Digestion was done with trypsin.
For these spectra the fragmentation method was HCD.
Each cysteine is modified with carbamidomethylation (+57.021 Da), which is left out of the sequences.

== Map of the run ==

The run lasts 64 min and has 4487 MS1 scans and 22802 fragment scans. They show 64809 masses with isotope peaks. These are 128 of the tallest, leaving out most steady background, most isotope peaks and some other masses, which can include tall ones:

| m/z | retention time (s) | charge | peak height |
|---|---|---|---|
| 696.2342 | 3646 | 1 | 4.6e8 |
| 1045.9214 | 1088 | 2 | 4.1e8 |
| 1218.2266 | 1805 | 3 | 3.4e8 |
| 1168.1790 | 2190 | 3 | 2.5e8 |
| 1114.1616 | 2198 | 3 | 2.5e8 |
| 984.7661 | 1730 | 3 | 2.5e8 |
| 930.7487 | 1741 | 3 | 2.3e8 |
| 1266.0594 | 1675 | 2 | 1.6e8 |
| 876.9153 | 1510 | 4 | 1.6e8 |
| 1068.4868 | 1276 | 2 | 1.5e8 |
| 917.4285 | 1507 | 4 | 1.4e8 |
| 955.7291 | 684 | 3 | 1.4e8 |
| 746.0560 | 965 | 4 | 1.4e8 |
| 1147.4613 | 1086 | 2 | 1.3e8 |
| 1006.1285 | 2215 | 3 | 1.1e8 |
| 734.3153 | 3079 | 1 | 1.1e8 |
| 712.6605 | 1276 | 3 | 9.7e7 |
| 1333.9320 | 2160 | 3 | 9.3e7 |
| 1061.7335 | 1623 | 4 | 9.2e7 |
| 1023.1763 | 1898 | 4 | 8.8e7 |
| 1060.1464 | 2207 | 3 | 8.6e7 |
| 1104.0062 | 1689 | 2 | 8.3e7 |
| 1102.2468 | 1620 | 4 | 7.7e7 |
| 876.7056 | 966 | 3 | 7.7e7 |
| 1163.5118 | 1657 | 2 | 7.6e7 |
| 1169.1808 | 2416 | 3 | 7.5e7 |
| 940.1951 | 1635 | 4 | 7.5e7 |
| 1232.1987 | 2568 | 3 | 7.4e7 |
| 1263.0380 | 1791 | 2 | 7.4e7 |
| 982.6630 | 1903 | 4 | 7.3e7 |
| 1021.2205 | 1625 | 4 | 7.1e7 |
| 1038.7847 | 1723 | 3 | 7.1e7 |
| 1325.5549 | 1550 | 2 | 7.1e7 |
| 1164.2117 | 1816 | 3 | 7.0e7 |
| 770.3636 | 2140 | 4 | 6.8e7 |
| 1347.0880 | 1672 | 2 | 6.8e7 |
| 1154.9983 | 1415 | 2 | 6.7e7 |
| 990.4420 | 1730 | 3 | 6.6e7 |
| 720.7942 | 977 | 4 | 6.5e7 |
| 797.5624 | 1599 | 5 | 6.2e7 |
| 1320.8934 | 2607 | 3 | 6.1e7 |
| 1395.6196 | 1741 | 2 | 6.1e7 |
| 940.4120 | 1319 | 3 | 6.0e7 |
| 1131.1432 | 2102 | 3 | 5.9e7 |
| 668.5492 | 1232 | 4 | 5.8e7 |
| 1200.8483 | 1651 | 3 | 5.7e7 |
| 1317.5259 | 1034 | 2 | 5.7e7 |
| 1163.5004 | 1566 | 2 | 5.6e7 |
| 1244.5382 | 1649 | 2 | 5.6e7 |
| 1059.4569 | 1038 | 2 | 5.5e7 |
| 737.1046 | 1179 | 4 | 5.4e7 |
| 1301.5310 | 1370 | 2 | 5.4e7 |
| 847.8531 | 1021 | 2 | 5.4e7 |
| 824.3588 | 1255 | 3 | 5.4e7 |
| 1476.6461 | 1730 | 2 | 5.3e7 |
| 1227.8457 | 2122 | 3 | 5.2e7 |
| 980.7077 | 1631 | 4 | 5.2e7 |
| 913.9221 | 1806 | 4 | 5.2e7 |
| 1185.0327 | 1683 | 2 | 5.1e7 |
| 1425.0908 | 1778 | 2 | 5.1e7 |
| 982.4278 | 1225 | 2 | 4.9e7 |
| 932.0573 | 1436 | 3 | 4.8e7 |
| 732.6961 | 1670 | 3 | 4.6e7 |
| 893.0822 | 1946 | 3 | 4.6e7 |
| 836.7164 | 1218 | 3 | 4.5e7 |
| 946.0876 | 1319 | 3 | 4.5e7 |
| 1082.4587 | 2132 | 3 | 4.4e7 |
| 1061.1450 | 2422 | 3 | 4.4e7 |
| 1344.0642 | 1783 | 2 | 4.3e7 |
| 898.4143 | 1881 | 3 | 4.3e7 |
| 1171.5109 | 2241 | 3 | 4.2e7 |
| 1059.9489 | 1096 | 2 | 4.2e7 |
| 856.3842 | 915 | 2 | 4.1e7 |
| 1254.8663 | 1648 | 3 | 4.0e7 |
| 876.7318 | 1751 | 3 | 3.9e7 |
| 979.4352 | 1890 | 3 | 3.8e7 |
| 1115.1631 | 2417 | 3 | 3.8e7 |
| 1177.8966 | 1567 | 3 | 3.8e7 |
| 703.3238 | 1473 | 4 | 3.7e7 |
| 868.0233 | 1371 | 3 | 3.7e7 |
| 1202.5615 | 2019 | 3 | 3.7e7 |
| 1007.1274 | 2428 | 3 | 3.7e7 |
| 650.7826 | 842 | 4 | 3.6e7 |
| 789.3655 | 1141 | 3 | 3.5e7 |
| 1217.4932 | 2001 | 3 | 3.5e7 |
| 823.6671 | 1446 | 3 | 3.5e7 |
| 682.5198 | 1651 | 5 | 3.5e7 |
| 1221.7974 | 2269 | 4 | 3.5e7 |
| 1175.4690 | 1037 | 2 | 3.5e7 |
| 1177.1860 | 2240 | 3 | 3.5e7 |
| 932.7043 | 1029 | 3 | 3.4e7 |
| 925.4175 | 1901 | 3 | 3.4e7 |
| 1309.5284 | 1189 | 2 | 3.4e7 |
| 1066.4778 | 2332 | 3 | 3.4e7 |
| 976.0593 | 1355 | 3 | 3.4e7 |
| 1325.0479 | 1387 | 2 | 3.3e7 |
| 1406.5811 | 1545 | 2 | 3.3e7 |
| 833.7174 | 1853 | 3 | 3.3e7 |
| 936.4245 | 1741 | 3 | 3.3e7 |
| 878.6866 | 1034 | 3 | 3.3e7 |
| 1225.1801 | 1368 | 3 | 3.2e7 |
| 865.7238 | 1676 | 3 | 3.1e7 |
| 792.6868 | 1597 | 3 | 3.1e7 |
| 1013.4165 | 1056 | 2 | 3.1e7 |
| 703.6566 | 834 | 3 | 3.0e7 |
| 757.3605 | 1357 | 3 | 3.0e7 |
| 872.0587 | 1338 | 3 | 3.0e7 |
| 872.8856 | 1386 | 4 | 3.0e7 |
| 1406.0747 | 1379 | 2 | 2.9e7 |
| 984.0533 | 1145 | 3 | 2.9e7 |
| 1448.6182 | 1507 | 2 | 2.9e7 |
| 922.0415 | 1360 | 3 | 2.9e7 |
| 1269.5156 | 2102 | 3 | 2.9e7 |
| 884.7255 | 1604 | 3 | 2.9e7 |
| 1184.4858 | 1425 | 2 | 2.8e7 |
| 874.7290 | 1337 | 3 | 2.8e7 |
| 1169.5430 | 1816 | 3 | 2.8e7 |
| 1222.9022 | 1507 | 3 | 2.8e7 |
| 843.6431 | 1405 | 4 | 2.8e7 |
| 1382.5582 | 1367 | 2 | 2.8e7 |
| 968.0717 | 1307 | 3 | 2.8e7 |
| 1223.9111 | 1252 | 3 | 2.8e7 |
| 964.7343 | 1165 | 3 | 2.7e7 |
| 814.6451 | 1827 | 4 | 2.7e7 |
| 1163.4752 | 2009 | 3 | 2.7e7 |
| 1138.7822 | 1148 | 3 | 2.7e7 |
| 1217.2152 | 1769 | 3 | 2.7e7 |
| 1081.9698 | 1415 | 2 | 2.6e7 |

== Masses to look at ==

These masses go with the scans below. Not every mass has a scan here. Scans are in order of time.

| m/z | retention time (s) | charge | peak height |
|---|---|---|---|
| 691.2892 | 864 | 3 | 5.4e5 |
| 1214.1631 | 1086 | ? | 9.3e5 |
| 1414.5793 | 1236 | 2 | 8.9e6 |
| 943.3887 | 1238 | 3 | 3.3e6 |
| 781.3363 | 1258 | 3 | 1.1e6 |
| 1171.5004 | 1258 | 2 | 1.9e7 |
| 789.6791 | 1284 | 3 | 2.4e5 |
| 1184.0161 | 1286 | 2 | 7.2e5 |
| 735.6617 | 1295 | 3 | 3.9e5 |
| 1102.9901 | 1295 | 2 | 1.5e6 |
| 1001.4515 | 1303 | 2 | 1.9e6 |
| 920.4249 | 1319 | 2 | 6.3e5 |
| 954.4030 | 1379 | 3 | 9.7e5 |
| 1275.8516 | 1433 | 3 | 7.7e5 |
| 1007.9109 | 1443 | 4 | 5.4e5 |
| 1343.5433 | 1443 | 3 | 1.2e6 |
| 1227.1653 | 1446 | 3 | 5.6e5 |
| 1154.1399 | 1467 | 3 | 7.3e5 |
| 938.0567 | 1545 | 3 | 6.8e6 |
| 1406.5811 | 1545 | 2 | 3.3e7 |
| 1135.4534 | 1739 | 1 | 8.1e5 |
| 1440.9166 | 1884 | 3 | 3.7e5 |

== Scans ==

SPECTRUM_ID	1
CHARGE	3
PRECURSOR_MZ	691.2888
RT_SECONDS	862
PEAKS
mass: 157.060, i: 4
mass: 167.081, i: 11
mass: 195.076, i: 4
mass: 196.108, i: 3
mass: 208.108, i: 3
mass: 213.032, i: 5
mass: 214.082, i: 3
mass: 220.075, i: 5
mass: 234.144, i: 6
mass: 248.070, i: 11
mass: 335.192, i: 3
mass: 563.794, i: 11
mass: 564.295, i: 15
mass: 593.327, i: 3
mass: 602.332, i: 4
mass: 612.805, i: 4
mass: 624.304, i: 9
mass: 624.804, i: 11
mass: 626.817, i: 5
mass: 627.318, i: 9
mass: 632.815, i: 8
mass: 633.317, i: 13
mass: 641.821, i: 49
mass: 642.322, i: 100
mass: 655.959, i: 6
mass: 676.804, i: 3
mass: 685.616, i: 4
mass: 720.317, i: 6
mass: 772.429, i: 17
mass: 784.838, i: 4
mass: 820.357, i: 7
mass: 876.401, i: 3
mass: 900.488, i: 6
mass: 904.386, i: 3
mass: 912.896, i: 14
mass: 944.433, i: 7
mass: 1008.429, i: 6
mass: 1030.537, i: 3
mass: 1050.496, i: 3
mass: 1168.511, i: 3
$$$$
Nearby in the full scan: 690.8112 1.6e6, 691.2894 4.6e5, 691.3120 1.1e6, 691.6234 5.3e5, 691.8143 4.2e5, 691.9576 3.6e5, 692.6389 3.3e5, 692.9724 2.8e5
Assignment: SCGQAESSEKPNAEDM(ox)TSK 60% or SCGQAESSEKP(ox)NAEDMTSK 30%
Ion assignments for the first candidate:
y2: 234.144
y3: 335.192
y9: 1008.429
y12²⁺: 676.804
y13²⁺: 720.317
y14²⁺: 784.838
y15²⁺: 820.357
y17²⁺: 912.896
b2: 248.070
y9-CH4SO: 944.433
y17-NH3²⁺: 904.386
a2: 220.075
precursor-NH3³⁺: 685.616

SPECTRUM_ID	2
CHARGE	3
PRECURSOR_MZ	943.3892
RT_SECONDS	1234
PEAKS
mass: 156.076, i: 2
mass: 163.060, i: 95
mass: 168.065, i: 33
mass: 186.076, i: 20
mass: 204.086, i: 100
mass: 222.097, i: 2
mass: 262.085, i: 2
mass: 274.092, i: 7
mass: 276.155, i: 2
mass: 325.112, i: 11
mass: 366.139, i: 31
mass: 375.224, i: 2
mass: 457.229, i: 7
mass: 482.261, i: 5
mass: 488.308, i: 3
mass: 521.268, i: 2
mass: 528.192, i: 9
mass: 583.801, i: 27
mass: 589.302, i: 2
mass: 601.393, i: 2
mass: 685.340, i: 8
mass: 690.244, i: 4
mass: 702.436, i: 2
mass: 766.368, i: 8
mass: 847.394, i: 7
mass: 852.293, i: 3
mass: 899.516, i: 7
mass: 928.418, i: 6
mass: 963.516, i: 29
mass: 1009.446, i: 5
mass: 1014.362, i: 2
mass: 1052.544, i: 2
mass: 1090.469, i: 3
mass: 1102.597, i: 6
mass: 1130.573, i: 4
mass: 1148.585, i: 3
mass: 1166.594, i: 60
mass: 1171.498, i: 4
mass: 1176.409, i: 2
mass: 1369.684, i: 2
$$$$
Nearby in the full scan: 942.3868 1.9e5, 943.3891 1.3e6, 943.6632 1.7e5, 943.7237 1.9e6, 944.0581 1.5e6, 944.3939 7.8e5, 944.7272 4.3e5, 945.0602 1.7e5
Assignment: NM(ox)TLLVEK carrying about 1865 Da of N-glycan of unsettled composition 90%
Ion assignments:
y2: 276.155
y3: 375.224
y4: 488.308
y5: 601.393
y6: 702.436
b2: 262.085
b5: 589.302
HexNAc-2H2O: 168.065
HexNAc-H2O: 186.076
HexNAc: 204.086
HexHexNAc: 366.139
Y2³⁺: 457.229
Y0²⁺: 482.261
Hex2HexNAc: 528.192
Y1²⁺: 583.801
Y2²⁺: 685.340
Y3²⁺: 766.368
Y4²⁺: 847.394
Y5²⁺: 928.418
Y0: 963.516
Y1: 1166.594
Y2: 1369.684

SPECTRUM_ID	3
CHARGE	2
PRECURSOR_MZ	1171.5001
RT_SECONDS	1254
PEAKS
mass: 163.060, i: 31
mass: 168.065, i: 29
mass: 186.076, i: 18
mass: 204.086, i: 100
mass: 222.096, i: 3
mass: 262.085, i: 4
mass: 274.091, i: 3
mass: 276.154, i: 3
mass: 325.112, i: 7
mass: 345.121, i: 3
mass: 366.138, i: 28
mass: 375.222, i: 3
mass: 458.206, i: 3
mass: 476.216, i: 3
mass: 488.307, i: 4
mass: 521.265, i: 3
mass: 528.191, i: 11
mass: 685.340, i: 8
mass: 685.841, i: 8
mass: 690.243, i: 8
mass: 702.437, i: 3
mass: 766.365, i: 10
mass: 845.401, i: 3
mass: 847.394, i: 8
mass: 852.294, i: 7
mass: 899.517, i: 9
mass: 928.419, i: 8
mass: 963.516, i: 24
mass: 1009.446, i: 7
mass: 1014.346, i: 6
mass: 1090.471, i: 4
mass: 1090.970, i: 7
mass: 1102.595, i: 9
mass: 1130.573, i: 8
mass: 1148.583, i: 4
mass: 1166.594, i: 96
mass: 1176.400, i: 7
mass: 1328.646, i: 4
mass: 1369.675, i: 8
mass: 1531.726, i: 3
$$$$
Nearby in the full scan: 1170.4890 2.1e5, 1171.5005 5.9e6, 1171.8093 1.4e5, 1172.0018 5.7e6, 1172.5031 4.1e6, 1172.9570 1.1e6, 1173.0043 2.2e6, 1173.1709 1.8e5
Assignment: NM(ox)TLLVEK plus an N-glycan near 1378 Da; its composition is open 90%
Ion assignments:
y2: 276.154
y3: 375.222
y4: 488.307
y6: 702.437
b2: 262.085
b4: 476.216
b3-H2O: 345.121
b4-H2O: 458.206
HexNAc-2H2O: 168.065
HexNAc-H2O: 186.076
HexNAc: 204.086
HexHexNAc: 366.138
Hex2HexNAc: 528.191
Y2²⁺: 685.340
Y3²⁺: 766.365
Y4²⁺: 847.394
Y5²⁺: 928.419
Y0: 963.516
Y1: 1166.594
Y2: 1369.675
Y3: 1531.726
Y2²⁺ 13C: 685.841

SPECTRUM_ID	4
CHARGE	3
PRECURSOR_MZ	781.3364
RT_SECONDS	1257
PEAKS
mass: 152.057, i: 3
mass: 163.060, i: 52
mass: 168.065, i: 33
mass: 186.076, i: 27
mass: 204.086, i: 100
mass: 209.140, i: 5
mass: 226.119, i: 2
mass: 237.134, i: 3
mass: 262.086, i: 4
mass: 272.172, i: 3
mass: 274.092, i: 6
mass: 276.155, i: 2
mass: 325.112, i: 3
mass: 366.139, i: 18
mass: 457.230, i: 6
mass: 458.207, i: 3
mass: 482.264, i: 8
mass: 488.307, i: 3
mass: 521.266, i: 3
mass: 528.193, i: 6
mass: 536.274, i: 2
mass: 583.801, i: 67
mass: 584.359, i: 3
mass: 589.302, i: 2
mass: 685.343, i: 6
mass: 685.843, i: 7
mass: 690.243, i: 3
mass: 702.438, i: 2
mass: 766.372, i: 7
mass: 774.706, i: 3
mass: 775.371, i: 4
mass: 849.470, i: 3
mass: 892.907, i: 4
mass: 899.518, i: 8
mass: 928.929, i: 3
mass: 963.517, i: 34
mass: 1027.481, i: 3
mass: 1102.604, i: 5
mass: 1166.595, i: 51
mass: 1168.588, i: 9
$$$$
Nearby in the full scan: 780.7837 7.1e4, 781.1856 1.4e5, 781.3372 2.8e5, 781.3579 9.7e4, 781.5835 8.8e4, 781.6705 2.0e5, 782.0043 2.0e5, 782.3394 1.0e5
Assignment: NM(ox)TLLVEK plus an N-glycan near 1378 Da; its composition is open 90%
Ion assignments:
y2: 276.155
y4: 488.307
y6: 702.438
y7: 849.470
b2: 262.086
b5: 589.302
y5-NH3: 584.359
b4-H2O: 458.207
HexNAc-2H2O: 168.065
HexNAc-H2O: 186.076
HexNAc: 204.086
HexHexNAc: 366.139
Y2³⁺: 457.230
Y0²⁺: 482.264
Hex2HexNAc: 528.193
Y1²⁺: 583.801
Y2²⁺: 685.343
Y3²⁺: 766.372
Y0: 963.517
Y1: 1166.595
Y2²⁺ 13C: 685.843

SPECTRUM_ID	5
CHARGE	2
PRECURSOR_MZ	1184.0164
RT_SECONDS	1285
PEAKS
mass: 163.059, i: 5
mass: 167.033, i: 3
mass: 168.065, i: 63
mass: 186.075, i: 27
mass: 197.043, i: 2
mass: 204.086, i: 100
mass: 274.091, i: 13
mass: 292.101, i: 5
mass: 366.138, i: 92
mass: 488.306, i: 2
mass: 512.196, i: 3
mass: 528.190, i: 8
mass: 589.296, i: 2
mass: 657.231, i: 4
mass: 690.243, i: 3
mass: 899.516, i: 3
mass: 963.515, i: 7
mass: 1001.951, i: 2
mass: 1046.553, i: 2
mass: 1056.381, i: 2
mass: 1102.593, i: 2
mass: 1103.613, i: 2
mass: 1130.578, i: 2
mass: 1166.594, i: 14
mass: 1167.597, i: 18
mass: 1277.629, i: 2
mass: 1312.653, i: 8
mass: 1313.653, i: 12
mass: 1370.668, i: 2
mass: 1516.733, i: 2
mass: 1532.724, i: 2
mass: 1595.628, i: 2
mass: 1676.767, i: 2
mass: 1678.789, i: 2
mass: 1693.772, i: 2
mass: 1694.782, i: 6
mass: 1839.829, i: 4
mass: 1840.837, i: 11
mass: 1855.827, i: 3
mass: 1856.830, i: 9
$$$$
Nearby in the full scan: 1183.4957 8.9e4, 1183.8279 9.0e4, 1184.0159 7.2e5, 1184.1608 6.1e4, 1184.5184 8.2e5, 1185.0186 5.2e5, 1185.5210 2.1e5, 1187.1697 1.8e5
Assignment: NM(ox)TLLVEK, glycosylated (about 1404 Da of glycan, composition uncertain) 90%
Ion assignments:
y4: 488.306
b5: 589.296
HexNAc-2H2O: 168.065
HexNAc-H2O: 186.075
HexNAc: 204.086
HexHexNAc: 366.138
HexHexNAcFuc: 512.196
Hex2HexNAc: 528.190
Y0: 963.515
Y1: 1166.594
Y1+Fuc: 1312.653
Y4: 1693.772
Y5: 1855.827
Y1 13C: 1167.597
Y1+Fuc 13C: 1313.653

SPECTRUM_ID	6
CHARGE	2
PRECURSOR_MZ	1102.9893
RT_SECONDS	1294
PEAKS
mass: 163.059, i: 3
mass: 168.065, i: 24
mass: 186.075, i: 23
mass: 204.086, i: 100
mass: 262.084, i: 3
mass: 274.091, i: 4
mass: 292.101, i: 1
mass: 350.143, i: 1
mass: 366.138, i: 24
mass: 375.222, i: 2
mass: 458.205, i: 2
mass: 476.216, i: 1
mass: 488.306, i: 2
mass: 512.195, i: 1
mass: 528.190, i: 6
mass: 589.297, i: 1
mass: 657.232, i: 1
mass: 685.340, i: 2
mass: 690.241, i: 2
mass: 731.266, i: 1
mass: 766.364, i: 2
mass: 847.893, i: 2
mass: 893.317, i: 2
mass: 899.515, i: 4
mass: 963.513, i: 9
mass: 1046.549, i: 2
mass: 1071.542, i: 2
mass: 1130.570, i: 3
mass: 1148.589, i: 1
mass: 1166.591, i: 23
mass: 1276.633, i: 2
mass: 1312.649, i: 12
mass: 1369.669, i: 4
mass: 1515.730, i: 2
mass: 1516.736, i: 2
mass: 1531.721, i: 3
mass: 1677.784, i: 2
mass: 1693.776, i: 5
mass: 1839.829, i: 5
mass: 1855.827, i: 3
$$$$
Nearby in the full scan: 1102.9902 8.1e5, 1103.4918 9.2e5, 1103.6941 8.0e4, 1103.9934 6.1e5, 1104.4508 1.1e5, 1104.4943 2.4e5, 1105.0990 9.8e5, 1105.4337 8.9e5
Assignment: NM(ox)TLLVEK plus an N-glycan near 1241 Da; its composition is open 90%
Ion assignments:
y3: 375.222
y4: 488.306
b2: 262.084
b4: 476.216
b5: 589.297
b4-H2O: 458.205
HexNAc-2H2O: 168.065
HexNAc-H2O: 186.075
HexNAc: 204.086
HexHexNAc: 366.138
HexHexNAcFuc: 512.195
Hex2HexNAc: 528.190
Y2²⁺: 685.340
Y3²⁺: 766.364
Y0: 963.513
Y1: 1166.591
Y1+Fuc: 1312.649
Y2: 1369.669
Y2+Fuc: 1515.730
Y3: 1531.721
Y4: 1693.776
Y5: 1855.827
Y2+Fuc 13C: 1516.736

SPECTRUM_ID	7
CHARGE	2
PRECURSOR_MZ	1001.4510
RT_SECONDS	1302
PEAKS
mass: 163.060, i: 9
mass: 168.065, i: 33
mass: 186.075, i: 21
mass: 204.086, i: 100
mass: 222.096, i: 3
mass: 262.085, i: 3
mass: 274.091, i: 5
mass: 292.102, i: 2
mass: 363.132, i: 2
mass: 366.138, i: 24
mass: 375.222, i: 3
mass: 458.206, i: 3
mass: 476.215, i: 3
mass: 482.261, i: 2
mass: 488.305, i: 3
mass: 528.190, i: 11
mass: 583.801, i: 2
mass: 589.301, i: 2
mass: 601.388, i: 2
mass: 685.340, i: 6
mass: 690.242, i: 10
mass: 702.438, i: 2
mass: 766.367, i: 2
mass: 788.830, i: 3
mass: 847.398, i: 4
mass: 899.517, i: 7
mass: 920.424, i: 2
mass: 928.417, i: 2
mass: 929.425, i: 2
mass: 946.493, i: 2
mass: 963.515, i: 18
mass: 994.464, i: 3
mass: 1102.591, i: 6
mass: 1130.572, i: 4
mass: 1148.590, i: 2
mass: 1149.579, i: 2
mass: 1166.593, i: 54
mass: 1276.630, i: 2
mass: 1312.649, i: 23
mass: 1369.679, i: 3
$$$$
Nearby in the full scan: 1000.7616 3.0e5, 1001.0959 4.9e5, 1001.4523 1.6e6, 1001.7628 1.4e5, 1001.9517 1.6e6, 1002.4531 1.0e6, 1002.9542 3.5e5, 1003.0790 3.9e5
Assignment: NM(ox)TLLVEK, glycosylated (about 1038 Da of glycan, composition uncertain) 90%
Ion assignments:
y3: 375.222
y4: 488.305
y5: 601.388
y6: 702.438
b2: 262.085
b3: 363.132
b4: 476.215
b5: 589.301
b4-H2O: 458.206
HexNAc-2H2O: 168.065
HexNAc-H2O: 186.075
HexNAc: 204.086
HexHexNAc: 366.138
Y0²⁺: 482.261
Hex2HexNAc: 528.190
Y1²⁺: 583.801
Y2²⁺: 685.340
Y3²⁺: 766.367
Y4²⁺: 847.398
Y5²⁺: 928.417
Y0: 963.515
Y1: 1166.593
Y1+Fuc: 1312.649
Y2: 1369.679

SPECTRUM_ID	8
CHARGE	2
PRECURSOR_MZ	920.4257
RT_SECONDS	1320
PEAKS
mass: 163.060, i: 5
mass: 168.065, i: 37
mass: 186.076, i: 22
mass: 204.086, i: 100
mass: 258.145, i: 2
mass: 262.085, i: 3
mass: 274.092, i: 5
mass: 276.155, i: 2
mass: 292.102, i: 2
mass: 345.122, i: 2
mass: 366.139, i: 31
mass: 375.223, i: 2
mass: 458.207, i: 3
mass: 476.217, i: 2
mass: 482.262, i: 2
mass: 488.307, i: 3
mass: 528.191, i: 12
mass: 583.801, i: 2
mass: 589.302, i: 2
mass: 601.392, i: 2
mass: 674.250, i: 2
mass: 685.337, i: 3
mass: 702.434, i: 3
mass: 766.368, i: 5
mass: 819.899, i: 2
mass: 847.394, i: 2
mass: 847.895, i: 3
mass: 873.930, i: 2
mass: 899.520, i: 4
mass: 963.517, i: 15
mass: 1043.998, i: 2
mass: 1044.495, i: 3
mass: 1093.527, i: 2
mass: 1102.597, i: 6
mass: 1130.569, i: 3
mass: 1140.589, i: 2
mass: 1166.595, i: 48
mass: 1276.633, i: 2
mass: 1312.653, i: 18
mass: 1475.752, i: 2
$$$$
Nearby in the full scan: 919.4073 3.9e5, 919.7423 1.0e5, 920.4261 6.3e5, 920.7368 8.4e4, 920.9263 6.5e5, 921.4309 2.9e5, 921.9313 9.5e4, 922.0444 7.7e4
Assignment: NM(ox)TLLVEK with an N-glycan of about 876 Da, composition not settled 90%
Ion assignments:
y2: 276.155
y3: 375.223
y4: 488.307
y5: 601.392
y6: 702.434
b2: 262.085
b4: 476.217
b5: 589.302
y2-H2O: 258.145
b3-H2O: 345.122
b4-H2O: 458.207
HexNAc-2H2O: 168.065
HexNAc-H2O: 186.076
HexNAc: 204.086
HexHexNAc: 366.139
Y0²⁺: 482.262
Hex2HexNAc: 528.191
Y1²⁺: 583.801
Y2²⁺: 685.337
Y3²⁺: 766.368
Y4²⁺: 847.394
Y0: 963.517
Y1: 1166.595
Y1+Fuc: 1312.653
Y4²⁺ 13C: 847.895

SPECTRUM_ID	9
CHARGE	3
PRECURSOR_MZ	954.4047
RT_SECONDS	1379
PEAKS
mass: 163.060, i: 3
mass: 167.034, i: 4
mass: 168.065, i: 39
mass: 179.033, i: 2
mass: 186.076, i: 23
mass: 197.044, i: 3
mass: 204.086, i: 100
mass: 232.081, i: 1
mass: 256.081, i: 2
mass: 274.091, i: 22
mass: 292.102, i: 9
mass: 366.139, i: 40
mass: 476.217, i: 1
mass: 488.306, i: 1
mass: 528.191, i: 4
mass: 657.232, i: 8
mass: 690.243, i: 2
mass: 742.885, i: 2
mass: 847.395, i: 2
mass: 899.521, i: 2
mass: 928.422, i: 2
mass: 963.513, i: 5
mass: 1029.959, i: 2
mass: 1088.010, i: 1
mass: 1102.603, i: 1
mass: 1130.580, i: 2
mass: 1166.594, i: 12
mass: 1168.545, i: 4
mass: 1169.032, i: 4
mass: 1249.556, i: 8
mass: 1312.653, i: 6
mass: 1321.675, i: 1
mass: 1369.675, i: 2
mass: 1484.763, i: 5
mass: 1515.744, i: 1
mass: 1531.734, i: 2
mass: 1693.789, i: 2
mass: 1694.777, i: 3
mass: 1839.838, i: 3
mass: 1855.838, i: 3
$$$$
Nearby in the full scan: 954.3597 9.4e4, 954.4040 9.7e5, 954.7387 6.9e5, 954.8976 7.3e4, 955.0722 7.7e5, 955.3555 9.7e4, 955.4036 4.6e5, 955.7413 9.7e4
Assignment: unassigned

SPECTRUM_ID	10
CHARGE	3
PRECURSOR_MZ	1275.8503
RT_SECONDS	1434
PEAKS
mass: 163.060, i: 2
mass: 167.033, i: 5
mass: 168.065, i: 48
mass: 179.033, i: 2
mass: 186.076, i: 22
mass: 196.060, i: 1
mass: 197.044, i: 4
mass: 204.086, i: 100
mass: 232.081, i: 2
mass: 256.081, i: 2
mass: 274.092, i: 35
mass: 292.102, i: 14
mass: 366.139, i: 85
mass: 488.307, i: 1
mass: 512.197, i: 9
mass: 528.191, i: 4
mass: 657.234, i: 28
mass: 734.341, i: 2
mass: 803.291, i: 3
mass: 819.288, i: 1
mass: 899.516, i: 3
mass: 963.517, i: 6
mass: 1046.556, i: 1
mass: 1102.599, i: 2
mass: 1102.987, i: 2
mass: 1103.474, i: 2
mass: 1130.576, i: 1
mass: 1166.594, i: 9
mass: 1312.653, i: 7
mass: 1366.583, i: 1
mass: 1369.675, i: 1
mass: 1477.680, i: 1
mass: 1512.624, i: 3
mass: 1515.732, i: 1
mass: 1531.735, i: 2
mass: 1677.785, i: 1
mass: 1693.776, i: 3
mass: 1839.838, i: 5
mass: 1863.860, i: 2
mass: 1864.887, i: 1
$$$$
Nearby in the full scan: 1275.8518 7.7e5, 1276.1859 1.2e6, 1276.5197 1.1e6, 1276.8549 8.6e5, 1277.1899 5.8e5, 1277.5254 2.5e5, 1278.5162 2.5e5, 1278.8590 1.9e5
Assignment: none found

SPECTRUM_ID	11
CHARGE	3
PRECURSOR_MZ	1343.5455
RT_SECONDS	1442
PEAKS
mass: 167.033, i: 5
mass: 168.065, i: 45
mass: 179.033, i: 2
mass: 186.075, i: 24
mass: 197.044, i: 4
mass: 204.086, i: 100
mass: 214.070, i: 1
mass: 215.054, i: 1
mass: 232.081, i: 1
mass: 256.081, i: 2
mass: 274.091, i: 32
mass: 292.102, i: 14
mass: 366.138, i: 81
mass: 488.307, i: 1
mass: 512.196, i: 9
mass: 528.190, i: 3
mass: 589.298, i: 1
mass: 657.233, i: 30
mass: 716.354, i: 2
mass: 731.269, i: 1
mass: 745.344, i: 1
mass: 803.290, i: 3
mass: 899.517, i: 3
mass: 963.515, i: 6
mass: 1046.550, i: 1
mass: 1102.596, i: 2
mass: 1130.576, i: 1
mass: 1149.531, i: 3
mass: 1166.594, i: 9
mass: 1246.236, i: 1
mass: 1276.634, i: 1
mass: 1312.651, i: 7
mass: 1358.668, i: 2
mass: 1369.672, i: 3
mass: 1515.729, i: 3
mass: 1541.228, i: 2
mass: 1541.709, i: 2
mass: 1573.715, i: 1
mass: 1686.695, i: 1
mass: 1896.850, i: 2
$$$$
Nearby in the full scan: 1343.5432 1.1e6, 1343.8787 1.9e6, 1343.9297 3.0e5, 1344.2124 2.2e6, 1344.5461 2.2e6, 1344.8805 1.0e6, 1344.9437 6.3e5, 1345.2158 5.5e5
Assignment: NM(ox)TLLVEK plus an N-glycan near 3065 Da; its composition is open 90%
Ion assignments:
y4: 488.307
b5: 589.298
HexNAc-2H2O: 168.065
HexNAc-H2O: 186.075
HexNAc: 204.086
NeuAc-H2O: 274.091
NeuAc: 292.102
HexHexNAc: 366.138
HexHexNAcFuc: 512.196
Hex2HexNAc: 528.190
HexHexNAcNeuAc: 657.233
Y0: 963.515
Y1: 1166.594
Y1+Fuc: 1312.651
Y2: 1369.672
Y2+Fuc: 1515.729

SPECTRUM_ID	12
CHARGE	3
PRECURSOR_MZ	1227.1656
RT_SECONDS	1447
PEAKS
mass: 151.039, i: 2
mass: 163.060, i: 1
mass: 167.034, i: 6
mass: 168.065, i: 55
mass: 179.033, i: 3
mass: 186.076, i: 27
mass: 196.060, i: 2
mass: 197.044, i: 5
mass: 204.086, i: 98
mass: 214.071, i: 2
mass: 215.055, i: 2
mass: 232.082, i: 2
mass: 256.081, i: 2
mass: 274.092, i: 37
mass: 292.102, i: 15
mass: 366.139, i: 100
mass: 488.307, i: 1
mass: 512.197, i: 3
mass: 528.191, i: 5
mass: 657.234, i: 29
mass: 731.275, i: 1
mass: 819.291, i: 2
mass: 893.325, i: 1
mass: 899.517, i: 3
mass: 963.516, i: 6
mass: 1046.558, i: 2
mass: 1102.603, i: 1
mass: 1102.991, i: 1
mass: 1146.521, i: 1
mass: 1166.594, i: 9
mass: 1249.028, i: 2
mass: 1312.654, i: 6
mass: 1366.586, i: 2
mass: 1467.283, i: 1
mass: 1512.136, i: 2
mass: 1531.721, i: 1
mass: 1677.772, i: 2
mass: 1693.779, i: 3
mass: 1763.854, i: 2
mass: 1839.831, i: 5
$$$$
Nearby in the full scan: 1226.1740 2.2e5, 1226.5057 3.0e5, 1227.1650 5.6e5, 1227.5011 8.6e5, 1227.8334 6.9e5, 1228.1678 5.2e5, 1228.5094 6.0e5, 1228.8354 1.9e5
Assignment: not identified

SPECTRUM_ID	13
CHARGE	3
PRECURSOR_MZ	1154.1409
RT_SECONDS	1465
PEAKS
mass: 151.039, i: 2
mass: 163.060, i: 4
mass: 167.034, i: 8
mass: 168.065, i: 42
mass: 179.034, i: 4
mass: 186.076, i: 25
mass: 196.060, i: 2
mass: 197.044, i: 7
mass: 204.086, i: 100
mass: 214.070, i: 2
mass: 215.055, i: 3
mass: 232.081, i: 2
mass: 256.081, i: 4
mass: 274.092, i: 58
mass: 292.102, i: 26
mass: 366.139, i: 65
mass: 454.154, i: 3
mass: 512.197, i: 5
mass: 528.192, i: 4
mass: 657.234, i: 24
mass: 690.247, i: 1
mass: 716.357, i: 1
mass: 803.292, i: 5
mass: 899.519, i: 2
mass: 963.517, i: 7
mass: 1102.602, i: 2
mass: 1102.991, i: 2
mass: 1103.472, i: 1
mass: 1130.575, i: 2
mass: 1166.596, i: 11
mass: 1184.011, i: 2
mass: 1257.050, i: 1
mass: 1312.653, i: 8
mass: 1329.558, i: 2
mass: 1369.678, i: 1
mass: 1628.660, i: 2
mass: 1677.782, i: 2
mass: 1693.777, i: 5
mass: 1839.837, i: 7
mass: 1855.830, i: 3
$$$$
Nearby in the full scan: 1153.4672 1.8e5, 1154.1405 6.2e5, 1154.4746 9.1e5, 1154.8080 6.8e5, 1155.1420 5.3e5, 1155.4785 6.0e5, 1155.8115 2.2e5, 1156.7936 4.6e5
Assignment: no peptide assigned

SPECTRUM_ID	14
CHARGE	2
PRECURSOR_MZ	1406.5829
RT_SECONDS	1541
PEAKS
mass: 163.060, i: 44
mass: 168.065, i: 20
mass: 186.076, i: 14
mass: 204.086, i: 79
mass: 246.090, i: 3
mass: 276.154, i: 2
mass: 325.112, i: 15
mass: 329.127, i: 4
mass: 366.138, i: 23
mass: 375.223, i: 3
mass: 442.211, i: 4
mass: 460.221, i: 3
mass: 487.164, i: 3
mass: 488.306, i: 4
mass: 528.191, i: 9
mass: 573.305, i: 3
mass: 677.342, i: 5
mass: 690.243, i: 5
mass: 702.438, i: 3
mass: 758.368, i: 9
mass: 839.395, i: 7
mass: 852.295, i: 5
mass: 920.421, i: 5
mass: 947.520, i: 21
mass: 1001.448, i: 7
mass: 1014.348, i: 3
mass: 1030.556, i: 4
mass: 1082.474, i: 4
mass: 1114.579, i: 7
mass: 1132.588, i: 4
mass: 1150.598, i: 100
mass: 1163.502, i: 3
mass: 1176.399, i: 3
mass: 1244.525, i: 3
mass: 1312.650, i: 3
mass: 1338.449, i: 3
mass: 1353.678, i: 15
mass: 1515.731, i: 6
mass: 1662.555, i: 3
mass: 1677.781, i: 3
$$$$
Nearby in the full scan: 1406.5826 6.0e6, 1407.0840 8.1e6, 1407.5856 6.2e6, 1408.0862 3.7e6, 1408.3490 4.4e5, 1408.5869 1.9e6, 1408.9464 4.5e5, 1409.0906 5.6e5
Assignment: N(HexNAc2Hex9)MTLLVEK 90%
Ion assignments:
y2: 276.154
y3: 375.223
y4: 488.306
y6: 702.438
b2: 246.090
b4: 460.221
b5: 573.305
b3-H2O: 329.127
b4-H2O: 442.211
HexNAc-2H2O: 168.065
HexNAc-H2O: 186.076
HexNAc: 204.086
HexHexNAc: 366.138
Hex2HexNAc: 528.191
Y2²⁺: 677.342
Y3²⁺: 758.368
Y4²⁺: 839.395
Y5²⁺: 920.421
Y0: 947.520
Y1: 1150.598
Y2: 1353.678
Y3: 1515.731
Y4: 1677.781

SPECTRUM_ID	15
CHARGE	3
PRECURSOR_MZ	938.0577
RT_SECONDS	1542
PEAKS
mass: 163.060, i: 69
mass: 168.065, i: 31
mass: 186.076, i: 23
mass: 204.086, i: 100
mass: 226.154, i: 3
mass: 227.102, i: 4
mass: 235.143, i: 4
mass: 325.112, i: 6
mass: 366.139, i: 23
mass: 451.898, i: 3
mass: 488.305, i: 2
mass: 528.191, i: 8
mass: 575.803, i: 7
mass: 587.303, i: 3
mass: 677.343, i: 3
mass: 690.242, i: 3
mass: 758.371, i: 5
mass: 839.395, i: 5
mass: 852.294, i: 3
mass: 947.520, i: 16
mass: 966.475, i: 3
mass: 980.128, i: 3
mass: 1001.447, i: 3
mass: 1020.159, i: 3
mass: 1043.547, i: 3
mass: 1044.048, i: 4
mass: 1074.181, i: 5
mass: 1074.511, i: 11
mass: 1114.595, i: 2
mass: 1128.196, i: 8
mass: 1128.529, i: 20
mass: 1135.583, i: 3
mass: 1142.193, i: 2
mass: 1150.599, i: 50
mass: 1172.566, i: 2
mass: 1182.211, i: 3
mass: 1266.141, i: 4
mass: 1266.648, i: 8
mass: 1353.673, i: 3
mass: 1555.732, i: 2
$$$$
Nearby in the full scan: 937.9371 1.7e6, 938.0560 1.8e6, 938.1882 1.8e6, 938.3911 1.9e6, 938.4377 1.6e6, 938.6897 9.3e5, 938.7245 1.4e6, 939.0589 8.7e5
Assignment: no reliable match

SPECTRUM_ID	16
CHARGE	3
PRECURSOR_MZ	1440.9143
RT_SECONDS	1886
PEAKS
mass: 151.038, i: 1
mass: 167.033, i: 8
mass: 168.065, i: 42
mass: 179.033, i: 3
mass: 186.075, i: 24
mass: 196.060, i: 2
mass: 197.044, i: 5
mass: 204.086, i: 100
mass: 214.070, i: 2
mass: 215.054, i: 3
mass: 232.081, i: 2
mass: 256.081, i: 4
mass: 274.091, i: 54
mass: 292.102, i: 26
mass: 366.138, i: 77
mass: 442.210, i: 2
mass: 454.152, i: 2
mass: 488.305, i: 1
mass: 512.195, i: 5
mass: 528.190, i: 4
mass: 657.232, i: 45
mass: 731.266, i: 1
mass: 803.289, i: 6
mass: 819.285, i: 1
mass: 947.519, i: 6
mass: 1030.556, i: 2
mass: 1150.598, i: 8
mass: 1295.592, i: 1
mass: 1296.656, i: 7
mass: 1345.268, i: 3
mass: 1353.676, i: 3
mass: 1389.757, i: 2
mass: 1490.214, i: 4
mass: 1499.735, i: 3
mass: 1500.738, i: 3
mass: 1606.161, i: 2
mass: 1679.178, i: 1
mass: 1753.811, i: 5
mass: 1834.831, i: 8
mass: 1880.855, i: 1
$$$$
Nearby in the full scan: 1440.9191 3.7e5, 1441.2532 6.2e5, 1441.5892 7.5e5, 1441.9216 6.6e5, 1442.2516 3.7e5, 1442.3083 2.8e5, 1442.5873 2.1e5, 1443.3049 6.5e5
Assignment: no confident match

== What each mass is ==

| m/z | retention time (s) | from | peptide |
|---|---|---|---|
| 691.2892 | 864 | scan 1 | SCGQAESSEKPNAEDM(ox)TSK (site uncertain) |
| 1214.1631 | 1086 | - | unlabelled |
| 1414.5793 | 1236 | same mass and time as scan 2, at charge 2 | NM(ox)TLLVEK, glycosylated (about 1865 Da of glycan, composition uncertain) |
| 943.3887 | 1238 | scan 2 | NM(ox)TLLVEK carrying about 1865 Da of N-glycan of unsettled composition |
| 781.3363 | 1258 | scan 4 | NM(ox)TLLVEK with an N-glycan of about 1378 Da, composition not settled |
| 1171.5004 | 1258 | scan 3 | NM(ox)TLLVEK carrying about 1378 Da of N-glycan of unsettled composition |
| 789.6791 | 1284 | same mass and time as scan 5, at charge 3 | NM(ox)TLLVEK, glycosylated (about 1404 Da of glycan, composition uncertain) |
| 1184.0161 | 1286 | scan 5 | NM(ox)TLLVEK with an N-glycan of about 1404 Da, composition not settled |
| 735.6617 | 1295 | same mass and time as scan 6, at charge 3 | NM(ox)TLLVEK, glycosylated (about 1241 Da of glycan, composition uncertain) |
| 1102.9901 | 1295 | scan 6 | NM(ox)TLLVEK carrying about 1241 Da of N-glycan of unsettled composition |
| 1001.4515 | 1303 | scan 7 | NM(ox)TLLVEK plus an N-glycan near 1038 Da; its composition is open |
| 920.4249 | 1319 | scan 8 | NM(ox)TLLVEK, glycosylated (about 876 Da of glycan, composition uncertain) |
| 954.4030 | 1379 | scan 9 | unlabelled |
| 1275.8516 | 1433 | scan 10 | unlabelled |
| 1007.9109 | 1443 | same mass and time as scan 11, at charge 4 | NM(ox)TLLVEK plus an N-glycan near 3065 Da; its composition is open |
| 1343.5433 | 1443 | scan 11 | NM(ox)TLLVEK carrying about 3065 Da of N-glycan of unsettled composition |
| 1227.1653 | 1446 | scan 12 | unlabelled |
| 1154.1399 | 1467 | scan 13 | unlabelled |
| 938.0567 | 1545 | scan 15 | unlabelled |
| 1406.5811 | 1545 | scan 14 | N(HexNAc2Hex9)MTLLVEK |
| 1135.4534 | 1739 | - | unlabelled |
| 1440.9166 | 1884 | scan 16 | unlabelled |